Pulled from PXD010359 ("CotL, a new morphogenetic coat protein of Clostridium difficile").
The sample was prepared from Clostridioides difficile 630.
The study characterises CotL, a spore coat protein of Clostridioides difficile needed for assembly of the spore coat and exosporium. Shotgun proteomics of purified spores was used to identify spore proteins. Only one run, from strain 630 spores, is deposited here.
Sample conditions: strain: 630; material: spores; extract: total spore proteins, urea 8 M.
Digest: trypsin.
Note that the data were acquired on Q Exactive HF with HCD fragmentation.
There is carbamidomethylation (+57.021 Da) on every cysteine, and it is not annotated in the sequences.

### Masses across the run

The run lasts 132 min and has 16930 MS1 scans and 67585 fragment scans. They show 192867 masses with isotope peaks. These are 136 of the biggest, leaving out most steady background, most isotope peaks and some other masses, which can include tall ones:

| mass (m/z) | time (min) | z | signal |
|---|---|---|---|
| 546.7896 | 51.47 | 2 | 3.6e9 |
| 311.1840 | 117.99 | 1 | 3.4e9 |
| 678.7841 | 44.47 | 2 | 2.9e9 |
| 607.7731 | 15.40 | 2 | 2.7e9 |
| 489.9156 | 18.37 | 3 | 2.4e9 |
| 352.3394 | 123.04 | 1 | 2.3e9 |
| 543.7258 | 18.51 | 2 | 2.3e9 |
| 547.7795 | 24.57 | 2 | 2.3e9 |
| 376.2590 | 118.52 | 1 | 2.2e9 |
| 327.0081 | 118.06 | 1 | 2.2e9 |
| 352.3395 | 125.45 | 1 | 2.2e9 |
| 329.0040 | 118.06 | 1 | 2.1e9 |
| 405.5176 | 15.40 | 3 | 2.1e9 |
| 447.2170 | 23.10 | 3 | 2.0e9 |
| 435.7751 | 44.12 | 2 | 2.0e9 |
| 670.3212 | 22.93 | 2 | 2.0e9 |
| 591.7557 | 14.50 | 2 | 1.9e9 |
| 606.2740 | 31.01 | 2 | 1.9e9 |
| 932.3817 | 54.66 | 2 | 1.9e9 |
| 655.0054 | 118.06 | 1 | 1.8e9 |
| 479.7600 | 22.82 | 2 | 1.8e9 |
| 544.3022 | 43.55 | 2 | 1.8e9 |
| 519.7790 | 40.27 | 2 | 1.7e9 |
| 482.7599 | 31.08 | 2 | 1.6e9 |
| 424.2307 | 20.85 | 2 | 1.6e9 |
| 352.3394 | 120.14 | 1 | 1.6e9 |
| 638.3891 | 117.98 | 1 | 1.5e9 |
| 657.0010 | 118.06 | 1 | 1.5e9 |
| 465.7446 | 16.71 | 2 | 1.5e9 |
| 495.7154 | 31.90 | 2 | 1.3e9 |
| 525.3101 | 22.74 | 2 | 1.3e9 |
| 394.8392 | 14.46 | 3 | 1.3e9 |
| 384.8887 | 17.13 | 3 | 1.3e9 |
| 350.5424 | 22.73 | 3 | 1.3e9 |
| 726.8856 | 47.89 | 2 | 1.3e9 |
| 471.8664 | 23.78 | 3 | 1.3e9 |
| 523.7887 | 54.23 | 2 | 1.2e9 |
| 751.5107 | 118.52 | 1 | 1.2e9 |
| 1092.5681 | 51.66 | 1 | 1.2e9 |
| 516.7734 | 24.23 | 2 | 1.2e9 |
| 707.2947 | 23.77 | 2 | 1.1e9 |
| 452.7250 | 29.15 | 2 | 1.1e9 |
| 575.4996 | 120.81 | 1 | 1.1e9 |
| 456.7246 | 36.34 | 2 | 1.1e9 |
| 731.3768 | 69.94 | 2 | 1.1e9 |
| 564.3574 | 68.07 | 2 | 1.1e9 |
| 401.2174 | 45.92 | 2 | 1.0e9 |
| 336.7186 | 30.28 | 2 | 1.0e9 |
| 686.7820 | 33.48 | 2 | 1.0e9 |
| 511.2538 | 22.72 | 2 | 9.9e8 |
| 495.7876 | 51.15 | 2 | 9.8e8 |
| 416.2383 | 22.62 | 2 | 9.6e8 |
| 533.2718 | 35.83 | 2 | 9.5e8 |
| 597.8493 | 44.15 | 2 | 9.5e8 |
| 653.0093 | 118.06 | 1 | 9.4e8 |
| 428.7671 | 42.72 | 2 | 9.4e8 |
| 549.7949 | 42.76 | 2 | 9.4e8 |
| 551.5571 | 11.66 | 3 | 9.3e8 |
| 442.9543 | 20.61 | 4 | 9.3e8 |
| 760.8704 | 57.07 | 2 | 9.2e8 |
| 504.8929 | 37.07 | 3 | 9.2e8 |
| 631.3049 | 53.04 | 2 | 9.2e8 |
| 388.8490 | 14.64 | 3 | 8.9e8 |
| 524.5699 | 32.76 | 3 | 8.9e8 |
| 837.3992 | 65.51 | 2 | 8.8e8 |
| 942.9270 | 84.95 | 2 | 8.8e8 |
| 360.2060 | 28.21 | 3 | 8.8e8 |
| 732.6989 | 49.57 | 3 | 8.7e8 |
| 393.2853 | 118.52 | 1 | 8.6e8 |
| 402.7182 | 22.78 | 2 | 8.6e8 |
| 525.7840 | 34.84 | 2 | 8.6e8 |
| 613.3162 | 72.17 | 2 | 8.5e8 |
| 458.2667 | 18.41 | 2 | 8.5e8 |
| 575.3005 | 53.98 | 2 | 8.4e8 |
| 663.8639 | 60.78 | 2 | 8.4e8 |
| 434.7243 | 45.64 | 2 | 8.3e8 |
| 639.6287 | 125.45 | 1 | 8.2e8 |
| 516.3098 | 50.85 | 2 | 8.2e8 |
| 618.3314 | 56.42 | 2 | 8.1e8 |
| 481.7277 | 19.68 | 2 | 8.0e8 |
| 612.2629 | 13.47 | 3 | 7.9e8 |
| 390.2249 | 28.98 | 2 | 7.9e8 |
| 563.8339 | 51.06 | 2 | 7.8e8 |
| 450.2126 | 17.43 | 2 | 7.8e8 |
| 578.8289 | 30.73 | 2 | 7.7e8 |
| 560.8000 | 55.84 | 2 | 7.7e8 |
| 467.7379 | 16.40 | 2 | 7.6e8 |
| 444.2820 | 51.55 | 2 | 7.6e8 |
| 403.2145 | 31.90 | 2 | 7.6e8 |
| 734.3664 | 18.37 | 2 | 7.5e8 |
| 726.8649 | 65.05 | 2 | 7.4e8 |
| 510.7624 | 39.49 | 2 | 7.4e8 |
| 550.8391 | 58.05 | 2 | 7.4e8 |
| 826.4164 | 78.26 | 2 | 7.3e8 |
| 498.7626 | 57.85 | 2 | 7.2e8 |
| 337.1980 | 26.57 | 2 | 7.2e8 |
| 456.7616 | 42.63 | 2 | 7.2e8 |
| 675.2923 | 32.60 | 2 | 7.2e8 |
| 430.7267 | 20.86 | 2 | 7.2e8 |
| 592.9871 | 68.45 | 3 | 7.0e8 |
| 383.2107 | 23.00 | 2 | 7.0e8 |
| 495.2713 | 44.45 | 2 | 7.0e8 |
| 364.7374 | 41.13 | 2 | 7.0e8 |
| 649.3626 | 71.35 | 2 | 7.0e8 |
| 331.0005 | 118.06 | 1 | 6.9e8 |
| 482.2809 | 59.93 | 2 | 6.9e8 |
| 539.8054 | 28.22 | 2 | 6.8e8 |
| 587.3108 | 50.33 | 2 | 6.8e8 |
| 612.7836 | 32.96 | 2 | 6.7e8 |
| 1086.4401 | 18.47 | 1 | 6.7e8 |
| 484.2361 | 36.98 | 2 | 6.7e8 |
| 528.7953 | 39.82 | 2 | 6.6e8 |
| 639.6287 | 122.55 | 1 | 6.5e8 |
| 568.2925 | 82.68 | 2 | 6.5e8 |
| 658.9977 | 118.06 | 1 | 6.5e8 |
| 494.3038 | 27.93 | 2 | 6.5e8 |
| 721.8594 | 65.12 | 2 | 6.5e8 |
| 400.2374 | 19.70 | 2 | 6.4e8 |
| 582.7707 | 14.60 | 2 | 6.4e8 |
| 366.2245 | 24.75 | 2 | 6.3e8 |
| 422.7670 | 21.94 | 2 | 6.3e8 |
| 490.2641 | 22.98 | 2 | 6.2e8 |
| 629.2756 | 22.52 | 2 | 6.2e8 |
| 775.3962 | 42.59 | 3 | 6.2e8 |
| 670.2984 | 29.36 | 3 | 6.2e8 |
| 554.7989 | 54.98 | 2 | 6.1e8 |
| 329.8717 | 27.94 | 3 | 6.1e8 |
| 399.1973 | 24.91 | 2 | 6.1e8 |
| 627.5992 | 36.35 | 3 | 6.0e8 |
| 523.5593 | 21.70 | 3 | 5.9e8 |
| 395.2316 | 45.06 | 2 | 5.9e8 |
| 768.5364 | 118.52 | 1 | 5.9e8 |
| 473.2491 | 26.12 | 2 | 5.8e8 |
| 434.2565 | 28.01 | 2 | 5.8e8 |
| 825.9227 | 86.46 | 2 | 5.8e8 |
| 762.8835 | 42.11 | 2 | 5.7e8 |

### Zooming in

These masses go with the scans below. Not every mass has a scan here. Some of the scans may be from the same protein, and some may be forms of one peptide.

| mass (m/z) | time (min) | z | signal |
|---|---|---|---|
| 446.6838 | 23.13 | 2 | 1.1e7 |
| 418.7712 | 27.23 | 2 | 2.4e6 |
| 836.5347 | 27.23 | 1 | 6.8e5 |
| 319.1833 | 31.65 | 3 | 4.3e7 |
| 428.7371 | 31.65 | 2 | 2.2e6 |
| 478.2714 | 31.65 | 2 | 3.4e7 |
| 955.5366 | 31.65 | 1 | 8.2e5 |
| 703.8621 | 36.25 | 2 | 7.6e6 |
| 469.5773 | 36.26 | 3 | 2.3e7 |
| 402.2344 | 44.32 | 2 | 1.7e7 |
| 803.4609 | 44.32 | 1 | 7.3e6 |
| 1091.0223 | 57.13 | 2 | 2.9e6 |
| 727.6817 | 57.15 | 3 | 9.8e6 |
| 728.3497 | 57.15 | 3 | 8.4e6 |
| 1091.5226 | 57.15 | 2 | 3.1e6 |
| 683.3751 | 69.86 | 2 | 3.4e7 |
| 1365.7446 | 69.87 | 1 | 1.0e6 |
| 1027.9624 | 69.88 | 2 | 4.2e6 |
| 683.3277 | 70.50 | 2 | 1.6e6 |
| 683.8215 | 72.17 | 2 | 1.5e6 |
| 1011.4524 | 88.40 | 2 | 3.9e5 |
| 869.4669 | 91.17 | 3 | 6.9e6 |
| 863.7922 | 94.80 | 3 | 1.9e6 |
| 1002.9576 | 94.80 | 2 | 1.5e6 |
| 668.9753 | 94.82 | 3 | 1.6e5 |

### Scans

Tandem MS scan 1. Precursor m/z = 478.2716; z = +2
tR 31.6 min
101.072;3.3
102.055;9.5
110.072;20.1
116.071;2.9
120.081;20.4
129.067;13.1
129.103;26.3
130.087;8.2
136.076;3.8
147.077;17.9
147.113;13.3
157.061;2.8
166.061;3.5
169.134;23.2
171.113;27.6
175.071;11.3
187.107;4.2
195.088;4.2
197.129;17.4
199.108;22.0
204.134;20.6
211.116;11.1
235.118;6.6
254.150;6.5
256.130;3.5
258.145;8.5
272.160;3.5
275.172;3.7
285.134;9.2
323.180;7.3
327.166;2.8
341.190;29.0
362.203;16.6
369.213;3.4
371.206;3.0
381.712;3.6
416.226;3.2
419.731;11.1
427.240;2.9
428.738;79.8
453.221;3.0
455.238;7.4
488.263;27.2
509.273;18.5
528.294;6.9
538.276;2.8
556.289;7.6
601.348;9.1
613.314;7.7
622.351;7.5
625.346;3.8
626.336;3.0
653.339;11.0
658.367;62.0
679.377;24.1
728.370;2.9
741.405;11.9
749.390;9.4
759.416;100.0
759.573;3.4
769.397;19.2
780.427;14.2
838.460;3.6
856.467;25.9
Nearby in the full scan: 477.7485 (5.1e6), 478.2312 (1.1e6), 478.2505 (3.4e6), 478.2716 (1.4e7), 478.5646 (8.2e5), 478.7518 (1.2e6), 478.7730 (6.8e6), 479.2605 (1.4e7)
Putative peptide: VPTGIFHGK
Probability correct: 99%
Not ruled out: none close
Source protein: Hydrolase (CD630_28640, Q183V0)
Identified fragments:
- imm. H, 110.072
- imm. F, 120.081
- y1-H2O, 129.103
- y1-NH3, 130.087
- y1, 147.113
- a2, 169.134
- GI internal, 171.113
- y2-NH3, 187.107
- HG internal, 195.088
- b2, 197.129
- PT internal, 199.108
- y2, 204.134
- TGI-H2O internal, 254.150
- PTG internal, 256.130
- TGI internal, 272.160
- FH internal, 285.134
- y3-H2O, 323.180
- y3, 341.190
- PTGI internal, 369.213
- y7-H2O²⁺, 371.206
- y8-H2O²⁺, 419.731
- y8²⁺, 428.738
- GIFH internal, 455.238
- y4, 488.263
- y5, 601.348
- PTGIFH internal, 653.339
- y6, 658.367
- y7-H2O, 741.405
- y7, 759.416
- y8-H2O, 838.460
- y8, 856.467

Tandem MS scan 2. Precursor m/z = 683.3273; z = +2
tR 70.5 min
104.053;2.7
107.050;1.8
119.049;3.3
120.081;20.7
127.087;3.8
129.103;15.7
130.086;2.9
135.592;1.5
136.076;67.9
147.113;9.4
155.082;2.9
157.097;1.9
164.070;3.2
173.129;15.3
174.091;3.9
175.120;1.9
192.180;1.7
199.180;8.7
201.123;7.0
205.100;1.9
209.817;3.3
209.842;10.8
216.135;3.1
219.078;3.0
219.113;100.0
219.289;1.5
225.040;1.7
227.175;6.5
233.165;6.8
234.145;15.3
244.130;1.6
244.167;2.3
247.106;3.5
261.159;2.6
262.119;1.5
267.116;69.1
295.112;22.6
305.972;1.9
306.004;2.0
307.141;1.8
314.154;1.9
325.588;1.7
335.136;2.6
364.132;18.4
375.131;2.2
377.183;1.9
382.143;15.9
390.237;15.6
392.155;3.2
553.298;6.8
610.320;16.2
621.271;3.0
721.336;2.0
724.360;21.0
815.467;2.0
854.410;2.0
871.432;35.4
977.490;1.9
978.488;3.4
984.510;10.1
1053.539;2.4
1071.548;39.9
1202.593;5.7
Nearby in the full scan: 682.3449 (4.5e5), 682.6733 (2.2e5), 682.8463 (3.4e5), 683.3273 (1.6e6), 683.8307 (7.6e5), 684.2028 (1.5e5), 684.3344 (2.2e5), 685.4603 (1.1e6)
Putative peptide: YMSLFNGYGVSK
Probability correct: 99%
Not ruled out: none close
Source protein: Hydrolase (CD630_28640, Q183V0)
Identified fragments:
- imm. M, 104.053
- imm. F, 120.081
- y1-H2O, 129.103
- y1-NH3, 130.086
- imm. Y, 136.076
- y1, 147.113
- GV internal, 157.097
- SL-CO internal, 173.129
- SL internal, 201.123
- y2-H2O, 216.135
- MS internal, 219.078
- LF-CO internal, 233.165
- y2, 234.145
- GVS internal, 244.130
- LF internal, 261.159
- FN internal, 262.119
- a2, 267.116
- b2, 295.112
- NGY internal, 335.136
- b3-H2O, 364.132
- GYGV internal, 377.183
- b3, 382.143
- y4, 390.237
- NGYG internal, 392.155
- y5, 553.298
- y6, 610.320
- y7, 724.360
- y8-NH3, 854.410
- y8, 871.432
- y9, 984.510
- y10-H2O, 1053.539
- y10, 1071.548
- y11, 1202.593

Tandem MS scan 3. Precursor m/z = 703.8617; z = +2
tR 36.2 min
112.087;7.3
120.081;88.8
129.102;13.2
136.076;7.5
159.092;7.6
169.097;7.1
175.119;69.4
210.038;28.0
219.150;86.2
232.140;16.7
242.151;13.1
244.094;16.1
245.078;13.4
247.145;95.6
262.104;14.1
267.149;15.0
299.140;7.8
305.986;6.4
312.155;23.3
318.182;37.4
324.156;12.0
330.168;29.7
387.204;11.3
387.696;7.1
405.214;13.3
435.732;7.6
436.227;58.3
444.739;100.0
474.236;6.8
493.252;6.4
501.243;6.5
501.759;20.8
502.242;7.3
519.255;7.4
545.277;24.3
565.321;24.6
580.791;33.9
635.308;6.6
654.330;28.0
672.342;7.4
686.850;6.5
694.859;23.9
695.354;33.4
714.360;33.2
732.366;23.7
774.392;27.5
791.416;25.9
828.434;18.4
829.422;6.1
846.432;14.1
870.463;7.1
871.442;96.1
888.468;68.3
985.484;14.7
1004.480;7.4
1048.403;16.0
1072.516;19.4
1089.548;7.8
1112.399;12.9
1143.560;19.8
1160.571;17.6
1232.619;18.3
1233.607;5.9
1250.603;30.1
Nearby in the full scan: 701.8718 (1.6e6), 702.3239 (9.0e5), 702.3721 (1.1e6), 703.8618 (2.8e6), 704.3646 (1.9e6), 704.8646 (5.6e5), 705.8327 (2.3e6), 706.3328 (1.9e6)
Putative peptide: VFASNPPESFRR
Probability correct: 99%
Not ruled out: none close
Source protein: Hydrolase (CD630_28640, Q183V0)
Identified fragments:
- imm. R-NH3, 112.087
- imm. F, 120.081
- y1, 175.119
- a2, 219.150
- b2, 247.145
- b3, 318.182
- PPE internal, 324.156
- b4-H2O, 387.204
- y6-NH3²⁺, 387.696
- b4, 405.214
- y7-H2O²⁺, 435.732
- y7-NH3²⁺, 436.227
- y7²⁺, 444.739
- y8-NH3²⁺, 493.252
- b5-H2O, 501.243
- y8²⁺, 501.759
- b5, 519.255
- y9²⁺, 545.277
- y4, 565.321
- y10²⁺, 580.791
- y11²⁺, 654.330
- precursor-H2O²⁺, 694.859
- precursor-NH3²⁺, 695.354
- PPESFR internal, 714.360
- y6-NH3, 774.392
- y6, 791.416
- y7-H2O, 870.463
- y7-NH3, 871.442
- y7, 888.468
- y8-NH3, 985.484
- y9-NH3, 1072.516
- y9, 1089.548
- y10-NH3, 1143.560
- b11, 1232.619

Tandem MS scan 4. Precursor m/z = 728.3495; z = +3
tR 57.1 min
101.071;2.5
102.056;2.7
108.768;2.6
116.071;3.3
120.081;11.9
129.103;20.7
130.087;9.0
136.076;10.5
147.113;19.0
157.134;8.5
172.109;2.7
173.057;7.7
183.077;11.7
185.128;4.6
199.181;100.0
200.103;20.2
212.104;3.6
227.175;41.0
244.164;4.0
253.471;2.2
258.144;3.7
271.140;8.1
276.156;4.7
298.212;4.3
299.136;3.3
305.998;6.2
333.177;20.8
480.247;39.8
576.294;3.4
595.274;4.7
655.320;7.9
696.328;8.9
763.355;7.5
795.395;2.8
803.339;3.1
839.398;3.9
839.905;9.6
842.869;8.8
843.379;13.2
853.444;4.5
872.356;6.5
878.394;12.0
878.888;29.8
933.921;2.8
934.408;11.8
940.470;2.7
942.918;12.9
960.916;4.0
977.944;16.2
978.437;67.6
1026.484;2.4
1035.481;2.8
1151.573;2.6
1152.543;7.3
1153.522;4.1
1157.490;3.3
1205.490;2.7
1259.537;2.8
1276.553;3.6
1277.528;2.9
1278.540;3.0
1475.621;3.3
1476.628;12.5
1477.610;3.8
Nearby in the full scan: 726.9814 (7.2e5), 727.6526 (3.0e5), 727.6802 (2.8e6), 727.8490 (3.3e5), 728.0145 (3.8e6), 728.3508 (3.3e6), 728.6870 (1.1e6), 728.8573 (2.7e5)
Putative peptide: LIAQACTDRPEMVTDFGEK at M+2
Probability correct: 85%
Not ruled out: LIAQ[Deamidated]ACTDRPEMVTDFGEK at M+1 (prob. 15%)
Either deamidation, or the instrument picked a heavier isotope.
Source protein: Hydrolase (CD630_28640, Q183V0)
Identified fragments for the first candidate:
- imm. Q, 101.071
- imm. E, 102.056
- imm. F, 120.081
- y1-H2O, 129.103
- y1-NH3, 130.087
- y1, 147.113
- IA-CO internal, 157.134
- AQ-CO internal, 172.109
- IA internal, 185.128
- a2, 199.181
- AQ internal, 200.103
- b2, 227.175
- y2-H2O, 258.144
- AQA internal, 271.140
- y2, 276.156
- b3, 298.212
- y3, 333.177
- y4, 480.247
- y5, 595.274
- y6, 696.328
- y7, 795.395
- y14²⁺, 842.869
- y15²⁺, 878.394
- y15²⁺+i, 878.888
- y16-NH3²⁺, 933.921
- y17²⁺, 977.944
- y10, 1152.543

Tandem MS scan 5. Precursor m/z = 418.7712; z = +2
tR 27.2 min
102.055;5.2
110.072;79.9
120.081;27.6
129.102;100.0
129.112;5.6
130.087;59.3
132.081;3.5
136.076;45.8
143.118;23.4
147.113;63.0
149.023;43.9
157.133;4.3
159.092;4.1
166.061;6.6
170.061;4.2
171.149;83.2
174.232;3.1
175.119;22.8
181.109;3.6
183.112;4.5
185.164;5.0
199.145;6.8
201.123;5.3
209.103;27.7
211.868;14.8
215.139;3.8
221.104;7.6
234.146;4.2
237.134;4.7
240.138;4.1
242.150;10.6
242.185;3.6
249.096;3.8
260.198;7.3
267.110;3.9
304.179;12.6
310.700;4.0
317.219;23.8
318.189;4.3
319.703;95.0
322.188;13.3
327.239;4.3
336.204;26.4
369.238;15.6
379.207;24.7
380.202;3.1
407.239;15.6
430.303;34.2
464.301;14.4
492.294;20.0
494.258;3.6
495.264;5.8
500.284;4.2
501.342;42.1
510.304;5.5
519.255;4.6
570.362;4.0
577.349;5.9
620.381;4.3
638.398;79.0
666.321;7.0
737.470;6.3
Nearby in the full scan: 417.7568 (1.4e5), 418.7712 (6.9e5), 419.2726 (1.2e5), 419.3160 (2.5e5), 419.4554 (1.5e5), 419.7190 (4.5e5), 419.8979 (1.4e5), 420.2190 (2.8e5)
Putative peptide: VVHAIGLK
Probability correct: 99%
Not ruled out: none close
Source protein: Hydrolase (CD630_28640, Q183V0)
Identified fragments:
- imm. H, 110.072
- y1-H2O, 129.102
- y1-NH3, 130.087
- y1, 147.113
- a2, 171.149
- HA-CO internal, 181.109
- b2, 199.145
- HA internal, 209.103
- VH internal, 237.134
- AIG internal, 242.150
- y2-H2O, 242.185
- y2, 260.198
- y3, 317.219
- b3-H2O, 318.189
- y6²⁺, 319.703
- HAI internal, 322.188
- b3, 336.204
- y7²⁺, 369.238
- HAIG internal, 379.207
- b4, 407.239
- y4, 430.303
- y5, 501.342
- b6, 577.349
- y6, 638.398
- y7, 737.470

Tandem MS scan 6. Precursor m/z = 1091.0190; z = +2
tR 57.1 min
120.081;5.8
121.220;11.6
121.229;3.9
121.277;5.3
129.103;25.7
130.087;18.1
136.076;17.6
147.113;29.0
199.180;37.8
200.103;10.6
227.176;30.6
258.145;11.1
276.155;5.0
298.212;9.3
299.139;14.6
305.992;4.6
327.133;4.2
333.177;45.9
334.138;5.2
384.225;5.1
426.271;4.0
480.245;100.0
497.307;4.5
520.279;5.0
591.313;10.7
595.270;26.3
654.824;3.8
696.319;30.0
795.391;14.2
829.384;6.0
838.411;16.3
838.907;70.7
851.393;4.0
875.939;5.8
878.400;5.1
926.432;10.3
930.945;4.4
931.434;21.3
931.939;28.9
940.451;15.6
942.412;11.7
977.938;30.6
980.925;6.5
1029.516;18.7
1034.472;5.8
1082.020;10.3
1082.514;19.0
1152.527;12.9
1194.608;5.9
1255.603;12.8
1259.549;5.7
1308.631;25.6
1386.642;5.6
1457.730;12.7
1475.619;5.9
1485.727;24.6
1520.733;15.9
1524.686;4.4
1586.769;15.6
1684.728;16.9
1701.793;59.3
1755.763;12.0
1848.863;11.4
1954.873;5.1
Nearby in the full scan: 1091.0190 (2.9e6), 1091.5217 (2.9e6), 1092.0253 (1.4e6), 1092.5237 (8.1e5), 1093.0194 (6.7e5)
Putative peptide: LIAQACTDRPEMVTDFGEK
Probability correct: 99%
Not ruled out: none close
Source protein: Hydrolase (CD630_28640, Q183V0)
Identified fragments:
- imm. F, 120.081
- y1-H2O, 129.103
- y1-NH3, 130.087
- y1, 147.113
- a2, 199.180
- AQ internal, 200.103
- b2, 227.176
- y2-H2O, 258.145
- y2, 276.155
- b3, 298.212
- y3, 333.177
- FGE internal, 334.138
- IAQA internal, 384.225
- b4, 426.271
- y4, 480.245
- b5, 497.307
- y5, 595.270
- y11²⁺, 654.824
- y6, 696.319
- y7, 795.391
- b15²⁺, 851.393
- y15²⁺, 878.400
- y8, 926.432
- y16²⁺, 942.412
- y17²⁺, 977.938
- b9, 1029.516
- y18²⁺, 1034.472
- precursor-H2O²⁺, 1082.020
- precursor-NH3²⁺, 1082.514
- y10, 1152.527
- b11, 1255.603
- y11, 1308.631
- b12, 1386.642
- a13, 1457.730
- b13, 1485.727
- y13, 1524.686
- b14, 1586.769
- y14, 1684.728
- b15, 1701.793
- y15, 1755.763
- b16, 1848.863
- y17, 1954.873

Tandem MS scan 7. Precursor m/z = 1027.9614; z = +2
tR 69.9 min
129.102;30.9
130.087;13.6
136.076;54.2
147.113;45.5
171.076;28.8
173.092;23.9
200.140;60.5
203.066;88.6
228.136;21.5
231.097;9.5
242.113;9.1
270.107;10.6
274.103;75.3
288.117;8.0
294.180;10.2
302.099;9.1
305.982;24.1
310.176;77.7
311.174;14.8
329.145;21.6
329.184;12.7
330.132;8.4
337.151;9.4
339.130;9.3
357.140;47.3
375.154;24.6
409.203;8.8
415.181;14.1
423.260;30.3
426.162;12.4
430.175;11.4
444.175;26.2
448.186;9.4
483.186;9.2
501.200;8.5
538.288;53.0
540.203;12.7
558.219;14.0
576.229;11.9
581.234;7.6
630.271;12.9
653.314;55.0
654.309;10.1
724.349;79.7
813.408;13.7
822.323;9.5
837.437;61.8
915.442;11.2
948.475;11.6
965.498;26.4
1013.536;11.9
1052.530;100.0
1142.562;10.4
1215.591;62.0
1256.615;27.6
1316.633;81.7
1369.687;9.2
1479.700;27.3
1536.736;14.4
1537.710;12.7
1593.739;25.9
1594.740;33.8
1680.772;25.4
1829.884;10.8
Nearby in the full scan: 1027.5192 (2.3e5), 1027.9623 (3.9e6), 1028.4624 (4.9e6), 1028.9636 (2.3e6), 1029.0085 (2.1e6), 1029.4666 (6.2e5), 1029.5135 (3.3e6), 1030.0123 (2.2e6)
Putative peptide: SDATSGGYTYSQLADDIYK
Probability correct: 99%
Not ruled out: none close
Source protein: Hydrolase (CD630_28640, Q183V0)
Identified fragments:
- y1-H2O, 129.102
- y1-NH3, 130.087
- imm. Y, 136.076
- y1, 147.113
- AT internal, 173.092
- b2, 203.066
- DAT-H2O internal, 270.107
- b3, 274.103
- DAT internal, 288.117
- ADD internal, 302.099
- y2, 310.176
- SQL-H2O internal, 311.174
- SQL internal, 329.184
- b4-H2O, 357.140
- b4, 375.154
- LADD internal, 415.181
- y3, 423.260
- b5-H2O, 444.175
- b6-H2O, 501.200
- y4, 538.288
- b7-H2O, 558.219
- b7, 576.229
- y5, 653.314
- y6, 724.349
- b9-H2O, 822.323
- y7, 837.437
- y8-NH3, 948.475
- y8, 965.498
- y9, 1052.530
- y10, 1215.591
- y11, 1316.633
- y12, 1479.700
- y13, 1536.736
- y14, 1593.739
- y14+i, 1594.740
- y15, 1680.772

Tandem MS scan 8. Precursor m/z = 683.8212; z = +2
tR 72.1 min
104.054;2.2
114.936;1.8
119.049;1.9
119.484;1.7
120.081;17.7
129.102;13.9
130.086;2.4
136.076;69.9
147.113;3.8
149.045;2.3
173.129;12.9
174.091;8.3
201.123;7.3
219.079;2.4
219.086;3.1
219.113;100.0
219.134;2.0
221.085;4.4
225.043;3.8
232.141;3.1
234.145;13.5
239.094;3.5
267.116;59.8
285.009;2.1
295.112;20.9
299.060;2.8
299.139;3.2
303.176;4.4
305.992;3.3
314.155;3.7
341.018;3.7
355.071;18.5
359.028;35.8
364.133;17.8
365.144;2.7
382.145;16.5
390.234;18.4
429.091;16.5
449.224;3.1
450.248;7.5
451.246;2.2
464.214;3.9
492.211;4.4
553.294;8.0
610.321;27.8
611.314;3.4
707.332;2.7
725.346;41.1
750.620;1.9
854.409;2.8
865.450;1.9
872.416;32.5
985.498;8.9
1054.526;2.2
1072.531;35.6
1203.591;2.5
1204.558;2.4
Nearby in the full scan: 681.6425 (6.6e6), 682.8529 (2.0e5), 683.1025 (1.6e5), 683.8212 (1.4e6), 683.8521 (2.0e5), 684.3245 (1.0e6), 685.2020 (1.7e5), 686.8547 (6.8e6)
Relative to scan 2, this peptide measures about 0.99 Da heavier. Recurring here: that scan's b2, b3, y1, y2, y4, y5 and y6. Moved by the same mass: that scan's y7 to 725.346, y8 to 872.416, y9 to 985.498, y10 to 1072.531.
Putative peptide: YMSLFN[Deamidated]GYGVSK
Probability correct: 99%
Not ruled out: none close
Source protein: Hydrolase (CD630_28640, Q183V0)
Identified fragments:
- imm. M, 104.054
- imm. F, 120.081
- y1-H2O, 129.102
- y1-NH3, 130.086
- imm. Y, 136.076
- y1, 147.113
- SL-CO internal, 173.129
- SL internal, 201.123
- MS internal, 219.079
- y2, 234.145
- a2, 267.116
- b2, 295.112
- b3-H2O, 364.133
- b3, 382.145
- y4, 390.234
- y5, 553.294
- y6, 610.321
- y7-H2O, 707.332
- y7, 725.346
- y8-H2O, 854.409
- y8, 872.416
- y9, 985.498
- y10-H2O, 1054.526
- y10, 1072.531

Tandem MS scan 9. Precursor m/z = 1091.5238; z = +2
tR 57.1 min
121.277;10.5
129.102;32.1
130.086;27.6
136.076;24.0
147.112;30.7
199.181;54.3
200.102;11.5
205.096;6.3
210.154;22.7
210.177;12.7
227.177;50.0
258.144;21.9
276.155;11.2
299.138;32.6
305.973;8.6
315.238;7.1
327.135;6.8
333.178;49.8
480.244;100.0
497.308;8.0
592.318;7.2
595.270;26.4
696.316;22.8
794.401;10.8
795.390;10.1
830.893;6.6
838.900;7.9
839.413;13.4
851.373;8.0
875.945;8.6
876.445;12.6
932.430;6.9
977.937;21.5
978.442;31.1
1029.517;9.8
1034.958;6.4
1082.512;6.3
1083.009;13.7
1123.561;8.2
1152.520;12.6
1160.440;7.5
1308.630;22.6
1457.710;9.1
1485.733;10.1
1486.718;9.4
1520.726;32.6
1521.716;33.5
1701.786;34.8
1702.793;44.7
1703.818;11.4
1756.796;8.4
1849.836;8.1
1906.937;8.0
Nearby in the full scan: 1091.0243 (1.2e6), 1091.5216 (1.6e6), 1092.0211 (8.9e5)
Putative peptide: LIAQACTDRPEMVTDFGEK at M+1
Probability correct: 99%
Not ruled out: none close
Source protein: Hydrolase (CD630_28640, Q183V0)
Identified fragments:
- y1-H2O, 129.102
- y1-NH3, 130.086
- y1, 147.112
- a2, 199.181
- AQ internal, 200.102
- FG internal, 205.096
- b2, 227.177
- y2-H2O, 258.144
- y2, 276.155
- y3, 333.178
- y4, 480.244
- b5, 497.308
- y5, 595.270
- y6, 696.316
- y7, 795.390
- y17²⁺, 977.937
- y17²⁺+i, 978.442
- b9, 1029.517
- precursor-NH3²⁺, 1082.512
- precursor-NH3²⁺+i, 1083.009
- y10, 1152.520
- y11, 1308.630
- b13, 1485.733
- b15, 1701.786
- b15+i, 1702.793

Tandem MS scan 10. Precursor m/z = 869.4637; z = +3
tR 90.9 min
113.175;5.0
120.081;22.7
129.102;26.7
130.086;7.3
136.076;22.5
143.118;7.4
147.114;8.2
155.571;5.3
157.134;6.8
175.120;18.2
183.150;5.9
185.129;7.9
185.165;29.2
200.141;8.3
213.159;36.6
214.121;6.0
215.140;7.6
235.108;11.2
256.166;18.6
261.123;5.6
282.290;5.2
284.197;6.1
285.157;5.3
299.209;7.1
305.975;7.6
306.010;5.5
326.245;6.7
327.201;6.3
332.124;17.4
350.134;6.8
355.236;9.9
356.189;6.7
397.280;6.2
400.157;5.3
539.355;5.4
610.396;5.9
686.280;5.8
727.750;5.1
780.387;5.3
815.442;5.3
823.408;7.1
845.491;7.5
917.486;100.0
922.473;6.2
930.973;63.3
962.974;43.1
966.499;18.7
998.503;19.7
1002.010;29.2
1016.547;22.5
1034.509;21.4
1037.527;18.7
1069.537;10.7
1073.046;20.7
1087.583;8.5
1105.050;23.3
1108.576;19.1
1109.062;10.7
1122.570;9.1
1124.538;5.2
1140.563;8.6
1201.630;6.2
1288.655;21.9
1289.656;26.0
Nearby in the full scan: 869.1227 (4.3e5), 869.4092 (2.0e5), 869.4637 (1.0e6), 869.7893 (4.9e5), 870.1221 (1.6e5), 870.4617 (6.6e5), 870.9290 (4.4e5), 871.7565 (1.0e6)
Putative peptide: LVLAAAAAPSFVQRPPEFPYGM[Oxidation]TR at M+1
Probability correct: 90%
Not ruled out: none close
Source protein: Hydrolase (CD630_28640, Q183V0)
Identified fragments:
- imm. F, 120.081
- imm. Y, 136.076
- y1, 175.120
- a2, 185.165
- b2, 213.159
- AAA internal, 214.121
- LAA internal, 256.166
- VLA internal, 284.197
- AAAA internal, 285.157
- b3, 326.245
- LAAA internal, 327.201
- VLAA internal, 355.236
- b4, 397.280
- b6, 539.355
- b7, 610.396
- y7-CH4SO, 823.408
- y16-CH4SO²⁺, 930.973
- y16²⁺, 962.974
- y17-CH4SO²⁺, 966.499
- y17²⁺, 998.503
- y19-CH4SO²⁺, 1037.527
- y19²⁺, 1069.537
- y20-CH4SO²⁺, 1073.046
- y20²⁺, 1105.050
- y21-CH4SO²⁺, 1108.576
- y21²⁺, 1140.563

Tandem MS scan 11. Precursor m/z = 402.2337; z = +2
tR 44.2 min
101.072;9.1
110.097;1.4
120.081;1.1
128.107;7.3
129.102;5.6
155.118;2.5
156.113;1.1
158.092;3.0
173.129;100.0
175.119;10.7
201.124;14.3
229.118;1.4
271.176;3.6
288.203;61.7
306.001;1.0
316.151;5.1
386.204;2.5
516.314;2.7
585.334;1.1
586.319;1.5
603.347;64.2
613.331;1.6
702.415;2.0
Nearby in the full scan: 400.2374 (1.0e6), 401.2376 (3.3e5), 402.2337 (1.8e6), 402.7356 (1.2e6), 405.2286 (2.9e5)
Putative peptide: TVSIDLR
Probability correct: 99%
Not ruled out: none close
Source protein: Hydrolase (CD630_28640, Q183V0)
Identified fragments:
- y1-NH3, 158.092
- a2, 173.129
- y1, 175.119
- b2, 201.124
- ID internal, 229.118
- y2-NH3, 271.176
- y2, 288.203
- SID internal, 316.151
- y3-NH3, 386.204
- y4, 516.314
- y5-H2O, 585.334
- y5-NH3, 586.319
- y5, 603.347
- y6, 702.415

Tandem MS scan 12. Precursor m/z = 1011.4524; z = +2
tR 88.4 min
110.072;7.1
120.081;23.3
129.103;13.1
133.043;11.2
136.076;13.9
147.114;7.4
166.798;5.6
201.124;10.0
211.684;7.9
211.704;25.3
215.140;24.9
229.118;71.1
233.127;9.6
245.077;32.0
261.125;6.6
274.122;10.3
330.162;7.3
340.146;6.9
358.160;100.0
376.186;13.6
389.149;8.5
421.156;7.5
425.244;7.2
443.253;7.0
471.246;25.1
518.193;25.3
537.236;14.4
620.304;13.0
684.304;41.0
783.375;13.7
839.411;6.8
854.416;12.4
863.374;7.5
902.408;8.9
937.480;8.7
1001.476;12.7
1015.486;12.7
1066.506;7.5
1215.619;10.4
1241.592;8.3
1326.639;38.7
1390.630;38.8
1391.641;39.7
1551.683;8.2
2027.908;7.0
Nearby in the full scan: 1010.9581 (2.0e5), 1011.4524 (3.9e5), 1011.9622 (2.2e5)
Putative peptide: LDEICPYEFAVFM[Oxidation]NEK at M+1
Probability correct: 99%
Not ruled out: none close
Source protein: Hydrolase (CD630_28640, Q183V0)
Identified fragments:
- imm. F, 120.081
- y1-H2O, 129.103
- imm. C(cam), 133.043
- imm. Y, 136.076
- y1, 147.114
- a2, 201.124
- b2, 229.118
- PY-CO internal, 233.127
- DE internal, 245.077
- PY internal, 261.125
- IC internal, 274.122
- a3, 330.162
- b3-H2O, 340.146
- b3, 358.160
- CPY internal, 421.156
- a4, 443.253
- b4, 471.246
- DEIC internal, 518.193
- y4, 537.236
- y5-CH4SO, 620.304
- y5, 684.304
- y6, 783.375
- y7, 854.416
- y8-CH4SO, 937.480
- y8, 1001.476
- y11-CH4SO, 1326.639
- y11, 1390.630
- y11+i, 1391.641

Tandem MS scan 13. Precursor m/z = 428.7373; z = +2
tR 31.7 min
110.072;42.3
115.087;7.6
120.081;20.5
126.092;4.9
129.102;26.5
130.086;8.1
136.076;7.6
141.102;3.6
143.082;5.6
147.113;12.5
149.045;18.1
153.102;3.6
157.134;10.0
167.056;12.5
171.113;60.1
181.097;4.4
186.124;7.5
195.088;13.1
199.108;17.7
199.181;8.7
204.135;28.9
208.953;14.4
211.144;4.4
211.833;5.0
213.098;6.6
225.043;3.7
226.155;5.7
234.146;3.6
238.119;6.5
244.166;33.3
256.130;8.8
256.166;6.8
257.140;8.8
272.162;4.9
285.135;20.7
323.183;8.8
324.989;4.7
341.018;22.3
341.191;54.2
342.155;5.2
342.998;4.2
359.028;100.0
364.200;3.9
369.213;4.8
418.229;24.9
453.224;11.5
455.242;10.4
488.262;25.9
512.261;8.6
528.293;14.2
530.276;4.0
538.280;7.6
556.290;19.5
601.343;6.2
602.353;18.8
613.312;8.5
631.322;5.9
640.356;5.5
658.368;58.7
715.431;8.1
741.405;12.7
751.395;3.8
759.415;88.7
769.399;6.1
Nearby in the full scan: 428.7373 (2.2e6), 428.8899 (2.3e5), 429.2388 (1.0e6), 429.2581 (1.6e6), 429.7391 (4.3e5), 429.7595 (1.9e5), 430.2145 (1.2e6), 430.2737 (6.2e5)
Compared with scan 1, this peptide measures about 99.07 Da lighter. The two peak together, so the shorter may have broken off the longer in the ion source. Recurring here: scan 1's y1, y2, y3, y4, y5, y6 and y7.
Putative peptide: PTGIFHGK
Probability correct: 99%
Not ruled out: none close
Source protein: Hydrolase (CD630_28640, Q183V0)
Identified fragments:
- imm. H, 110.072
- imm. F, 120.081
- y1-H2O, 129.102
- y1-NH3, 130.086
- y1, 147.113
- a2, 171.113
- b2-H2O, 181.097
- y2-H2O, 186.124
- HG internal, 195.088
- b2, 199.108
- y2, 204.135
- b3-H2O, 238.119
- b3, 256.130
- FH-CO internal, 257.140
- TGI internal, 272.162
- FH internal, 285.135
- y3-H2O, 323.183
- y3, 341.191
- FHG internal, 342.155
- b4, 369.213
- GIFH internal, 455.242
- y4, 488.262
- y5, 601.343
- y6, 658.368
- y7-H2O, 741.405
- y7, 759.415

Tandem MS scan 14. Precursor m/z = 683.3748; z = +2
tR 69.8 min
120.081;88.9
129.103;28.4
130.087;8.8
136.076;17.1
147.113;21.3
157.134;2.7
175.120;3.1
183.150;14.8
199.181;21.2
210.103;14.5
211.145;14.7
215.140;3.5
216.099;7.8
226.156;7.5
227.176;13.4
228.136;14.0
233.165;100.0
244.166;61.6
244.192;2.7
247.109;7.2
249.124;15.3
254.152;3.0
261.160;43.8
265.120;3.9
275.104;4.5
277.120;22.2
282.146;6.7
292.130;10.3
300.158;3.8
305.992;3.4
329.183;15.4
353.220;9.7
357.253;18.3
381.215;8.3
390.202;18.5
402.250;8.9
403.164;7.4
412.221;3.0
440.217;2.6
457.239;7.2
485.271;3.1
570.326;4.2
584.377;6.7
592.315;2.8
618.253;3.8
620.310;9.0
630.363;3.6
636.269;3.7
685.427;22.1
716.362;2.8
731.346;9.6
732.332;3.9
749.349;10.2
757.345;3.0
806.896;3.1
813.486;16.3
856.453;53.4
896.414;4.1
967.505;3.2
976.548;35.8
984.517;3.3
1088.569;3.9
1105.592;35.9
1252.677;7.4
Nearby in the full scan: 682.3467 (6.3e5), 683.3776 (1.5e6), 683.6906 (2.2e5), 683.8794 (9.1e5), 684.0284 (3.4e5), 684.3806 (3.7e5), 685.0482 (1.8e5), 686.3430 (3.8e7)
Putative peptide: IFEYQTNILPK
Probability correct: 99%
Not ruled out: none close
Source protein: Hydrolase (CD630_28640, Q183V0)
Identified fragments:
- imm. F, 120.081
- y1-H2O, 129.103
- y1-NH3, 130.087
- imm. Y, 136.076
- y1, 147.113
- LP-CO internal, 183.150
- IL-CO internal, 199.181
- LP internal, 211.145
- TN internal, 216.099
- y2-H2O, 226.156
- IL internal, 227.176
- NI internal, 228.136
- a2, 233.165
- y2, 244.166
- FE-CO internal, 249.124
- b2, 261.160
- FE internal, 277.120
- YQ internal, 292.130
- TNI internal, 329.183
- y3, 357.253
- b3, 390.202
- QTNI internal, 457.239
- y5, 584.377
- y6, 685.427
- y7, 813.486
- b7, 896.414
- y8, 976.548
- y9-NH3, 1088.569
- y9, 1105.592
- y10, 1252.677

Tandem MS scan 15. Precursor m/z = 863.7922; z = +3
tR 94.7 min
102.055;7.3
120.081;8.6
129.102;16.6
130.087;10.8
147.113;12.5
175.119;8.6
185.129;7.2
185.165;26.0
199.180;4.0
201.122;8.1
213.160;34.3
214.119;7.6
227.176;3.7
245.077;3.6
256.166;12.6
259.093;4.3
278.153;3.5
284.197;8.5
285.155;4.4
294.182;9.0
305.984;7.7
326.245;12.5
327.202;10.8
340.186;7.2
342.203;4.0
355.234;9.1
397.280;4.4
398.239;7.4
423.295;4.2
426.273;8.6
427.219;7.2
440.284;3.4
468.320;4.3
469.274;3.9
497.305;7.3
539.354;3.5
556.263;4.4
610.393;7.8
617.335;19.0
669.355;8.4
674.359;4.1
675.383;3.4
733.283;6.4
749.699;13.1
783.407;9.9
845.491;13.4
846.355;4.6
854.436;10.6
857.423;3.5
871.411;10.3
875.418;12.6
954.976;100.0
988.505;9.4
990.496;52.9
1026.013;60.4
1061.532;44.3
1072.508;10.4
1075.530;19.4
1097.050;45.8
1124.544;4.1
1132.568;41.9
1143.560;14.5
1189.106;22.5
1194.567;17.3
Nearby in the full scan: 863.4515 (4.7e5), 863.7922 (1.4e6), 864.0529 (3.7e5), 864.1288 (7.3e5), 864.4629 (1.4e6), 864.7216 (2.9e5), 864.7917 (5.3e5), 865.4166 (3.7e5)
Putative peptide: LVLAAAAAPSFVQRPPEFPYGMTR
Probability correct: 90%
Not ruled out: none close
Source protein: Hydrolase (CD630_28640, Q183V0)
Identified fragments:
- imm. E, 102.055
- imm. F, 120.081
- y1, 175.119
- LA internal, 185.129
- a2, 185.165
- b2, 213.160
- AAA internal, 214.119
- LAA internal, 256.166
- VLA internal, 284.197
- AAAA internal, 285.155
- b3, 326.245
- LAAA internal, 327.202
- VLAA internal, 355.234
- b4, 397.280
- b5, 468.320
- b6, 539.354
- b7, 610.393
- y7, 871.411
- y16²⁺, 954.976
- y17²⁺, 990.496
- y18²⁺, 1026.013
- y19²⁺, 1061.532
- y20²⁺, 1097.050
- y21²⁺, 1132.568
- y22²⁺, 1189.106
- y10, 1194.567

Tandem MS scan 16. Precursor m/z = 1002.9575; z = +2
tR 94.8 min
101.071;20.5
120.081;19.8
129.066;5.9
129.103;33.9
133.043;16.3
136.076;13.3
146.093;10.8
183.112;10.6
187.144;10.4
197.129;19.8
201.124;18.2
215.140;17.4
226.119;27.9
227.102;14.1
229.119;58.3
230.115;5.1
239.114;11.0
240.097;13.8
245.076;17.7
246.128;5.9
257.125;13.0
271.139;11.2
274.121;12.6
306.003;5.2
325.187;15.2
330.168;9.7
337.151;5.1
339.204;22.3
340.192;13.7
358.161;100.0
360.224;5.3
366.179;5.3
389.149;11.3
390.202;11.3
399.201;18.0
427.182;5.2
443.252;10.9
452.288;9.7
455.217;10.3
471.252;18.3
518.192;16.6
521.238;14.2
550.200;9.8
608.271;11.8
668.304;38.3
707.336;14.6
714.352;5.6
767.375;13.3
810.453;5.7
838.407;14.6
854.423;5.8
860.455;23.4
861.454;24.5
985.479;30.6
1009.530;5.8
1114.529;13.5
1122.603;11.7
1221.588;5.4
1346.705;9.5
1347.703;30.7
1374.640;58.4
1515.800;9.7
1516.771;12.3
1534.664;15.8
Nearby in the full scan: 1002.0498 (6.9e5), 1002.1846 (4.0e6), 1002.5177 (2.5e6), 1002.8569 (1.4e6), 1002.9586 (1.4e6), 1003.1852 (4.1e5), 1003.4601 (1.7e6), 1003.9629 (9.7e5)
Putative peptide: LDEICPYEFAVFMNEK
Probability correct: 99%
Not ruled out: none close
Source protein: Hydrolase (CD630_28640, Q183V0)
Identified fragments:
- imm. F, 120.081
- y1-H2O, 129.103
- imm. C(cam), 133.043
- imm. Y, 136.076
- a2, 201.124
- b2, 229.119
- DE internal, 245.076
- IC-CO internal, 246.128
- IC internal, 274.121
- a3, 330.168
- b3, 358.161
- y3, 390.202
- a4, 443.252
- b4, 471.252
- DEIC internal, 518.192
- y4, 521.238
- CPYE internal, 550.200
- PYEFA internal, 608.271
- y5, 668.304
- PYEFAV internal, 707.336
- y6, 767.375
- y7, 838.407
- y8, 985.479
- y9, 1114.529
- y11, 1374.640
- y12, 1534.664

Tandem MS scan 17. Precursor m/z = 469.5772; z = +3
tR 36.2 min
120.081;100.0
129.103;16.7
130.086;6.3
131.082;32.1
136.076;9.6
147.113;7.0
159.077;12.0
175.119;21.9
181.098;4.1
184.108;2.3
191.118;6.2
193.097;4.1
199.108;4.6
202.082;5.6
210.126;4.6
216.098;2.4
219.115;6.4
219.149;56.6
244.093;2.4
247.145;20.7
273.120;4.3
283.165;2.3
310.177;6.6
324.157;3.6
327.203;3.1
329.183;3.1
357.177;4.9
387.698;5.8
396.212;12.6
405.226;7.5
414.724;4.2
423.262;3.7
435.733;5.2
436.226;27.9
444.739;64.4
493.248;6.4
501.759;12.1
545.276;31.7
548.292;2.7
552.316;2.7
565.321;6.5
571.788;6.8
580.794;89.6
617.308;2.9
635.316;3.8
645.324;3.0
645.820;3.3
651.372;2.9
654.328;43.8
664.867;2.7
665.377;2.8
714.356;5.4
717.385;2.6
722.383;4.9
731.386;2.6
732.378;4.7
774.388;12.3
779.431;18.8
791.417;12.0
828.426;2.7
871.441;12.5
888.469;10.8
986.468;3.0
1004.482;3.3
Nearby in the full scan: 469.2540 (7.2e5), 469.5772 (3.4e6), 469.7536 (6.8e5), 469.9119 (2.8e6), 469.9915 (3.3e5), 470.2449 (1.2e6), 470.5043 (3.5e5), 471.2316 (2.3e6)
Same neutral mass as scan 3, at another charge and at about the same time. Shared peaks include scan 3's y4, y6, y7, y7²⁺, y8²⁺, y9²⁺, y10²⁺ and y11²⁺.
Putative peptide: VFASNPPESFRR
Probability correct: 99%
Not ruled out: none close
Source protein: Hydrolase (CD630_28640, Q183V0)
Identified fragments:
- imm. F, 120.081
- y1, 175.119
- FA-CO internal, 191.118
- SN internal, 202.082
- FA internal, 219.115
- a2, 219.149
- b2, 247.145
- ASN internal, 273.120
- y4²⁺, 283.165
- PPE internal, 324.157
- y6-NH3²⁺, 387.698
- y6²⁺, 396.212
- y7-H2O²⁺, 435.733
- y7-NH3²⁺, 436.226
- y7²⁺, 444.739
- y8-NH3²⁺, 493.248
- y8²⁺, 501.759
- y9²⁺, 545.276
- y4-NH3, 548.292
- y4, 565.321
- y10-H2O²⁺, 571.788
- y10²⁺, 580.794
- PESFR internal, 617.308
- y11-H2O²⁺, 645.324
- y11-NH3²⁺, 645.820
- y11²⁺, 654.328
- PPESFR internal, 714.356
- y6-NH3, 774.388
- y6, 791.417
- y7-NH3, 871.441
- y7, 888.469
Probably mixed in: SAGADIIYK, charge 2, m/z 469.25; its peaks: y1 147.113, b2 159.077, b3 216.098, y2 310.177, y3 423.262, y5 651.372, y7 779.431

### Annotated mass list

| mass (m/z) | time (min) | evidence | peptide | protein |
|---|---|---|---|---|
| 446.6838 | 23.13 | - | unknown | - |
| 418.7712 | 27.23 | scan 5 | VVHAIGLK | Hydrolase (Q183V0) |
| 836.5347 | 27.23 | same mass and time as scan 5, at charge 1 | VVHAIGLK | Hydrolase (Q183V0) |
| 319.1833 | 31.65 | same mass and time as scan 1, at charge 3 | VPTGIFHGK | Hydrolase (Q183V0) |
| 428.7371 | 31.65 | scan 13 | PTGIFHGK | Hydrolase (Q183V0) |
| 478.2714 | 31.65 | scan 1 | VPTGIFHGK | Hydrolase (Q183V0) |
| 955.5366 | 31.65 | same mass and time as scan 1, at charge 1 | VPTGIFHGK | Hydrolase (Q183V0) |
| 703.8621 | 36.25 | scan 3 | VFASNPPESFRR | Hydrolase (Q183V0) |
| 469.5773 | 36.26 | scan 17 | VFASNPPESFRR | Hydrolase (Q183V0) |
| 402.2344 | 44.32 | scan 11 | TVSIDLR | Hydrolase (Q183V0) |
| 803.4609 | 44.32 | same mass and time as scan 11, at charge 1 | TVSIDLR | Hydrolase (Q183V0) |
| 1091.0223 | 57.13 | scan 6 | LIAQACTDRPEMVTDFGEK | Hydrolase (Q183V0) |
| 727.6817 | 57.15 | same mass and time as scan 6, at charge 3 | LIAQACTDRPEMVTDFGEK | Hydrolase (Q183V0) |
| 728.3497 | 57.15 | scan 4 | LIAQACTDRPEMVTDFGEK at M+2 | Hydrolase (Q183V0) |
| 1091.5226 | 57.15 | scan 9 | LIAQACTDRPEMVTDFGEK at M+1 | Hydrolase (Q183V0) |
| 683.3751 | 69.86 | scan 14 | IFEYQTNILPK | Hydrolase (Q183V0) |
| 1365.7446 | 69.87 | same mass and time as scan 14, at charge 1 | IFEYQTNILPK | Hydrolase (Q183V0) |
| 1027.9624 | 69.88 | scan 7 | SDATSGGYTYSQLADDIYK | Hydrolase (Q183V0) |
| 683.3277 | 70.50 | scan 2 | YMSLFNGYGVSK | Hydrolase (Q183V0) |
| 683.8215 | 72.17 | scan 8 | YMSLFN[Deamidated]GYGVSK | Hydrolase (Q183V0) |
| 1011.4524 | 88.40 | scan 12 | LDEICPYEFAVFM[Oxidation]NEK at M+1 | Hydrolase (Q183V0) |
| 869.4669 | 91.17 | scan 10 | LVLAAAAAPSFVQRPPEFPYGM[Oxidation]TR at M+1 | Hydrolase (Q183V0) |
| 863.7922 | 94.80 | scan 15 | LVLAAAAAPSFVQRPPEFPYGMTR | Hydrolase (Q183V0) |
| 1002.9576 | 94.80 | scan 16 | LDEICPYEFAVFMNEK | Hydrolase (Q183V0) |
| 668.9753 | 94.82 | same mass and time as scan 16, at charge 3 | LDEICPYEFAVFMNEK | Hydrolase (Q183V0) |

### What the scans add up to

- Scans 1, 2, 3, 4, 5, 6, 7, 8, 9, 10, 11, 12, 13, 14, 15, 16 and 17: 11 peptides of Hydrolase (CD630_28640, Q183V0). These scans cover residues 36-46, 51-57, 62-88, 105-140, 146-176 and 211-235 of its 269 residues.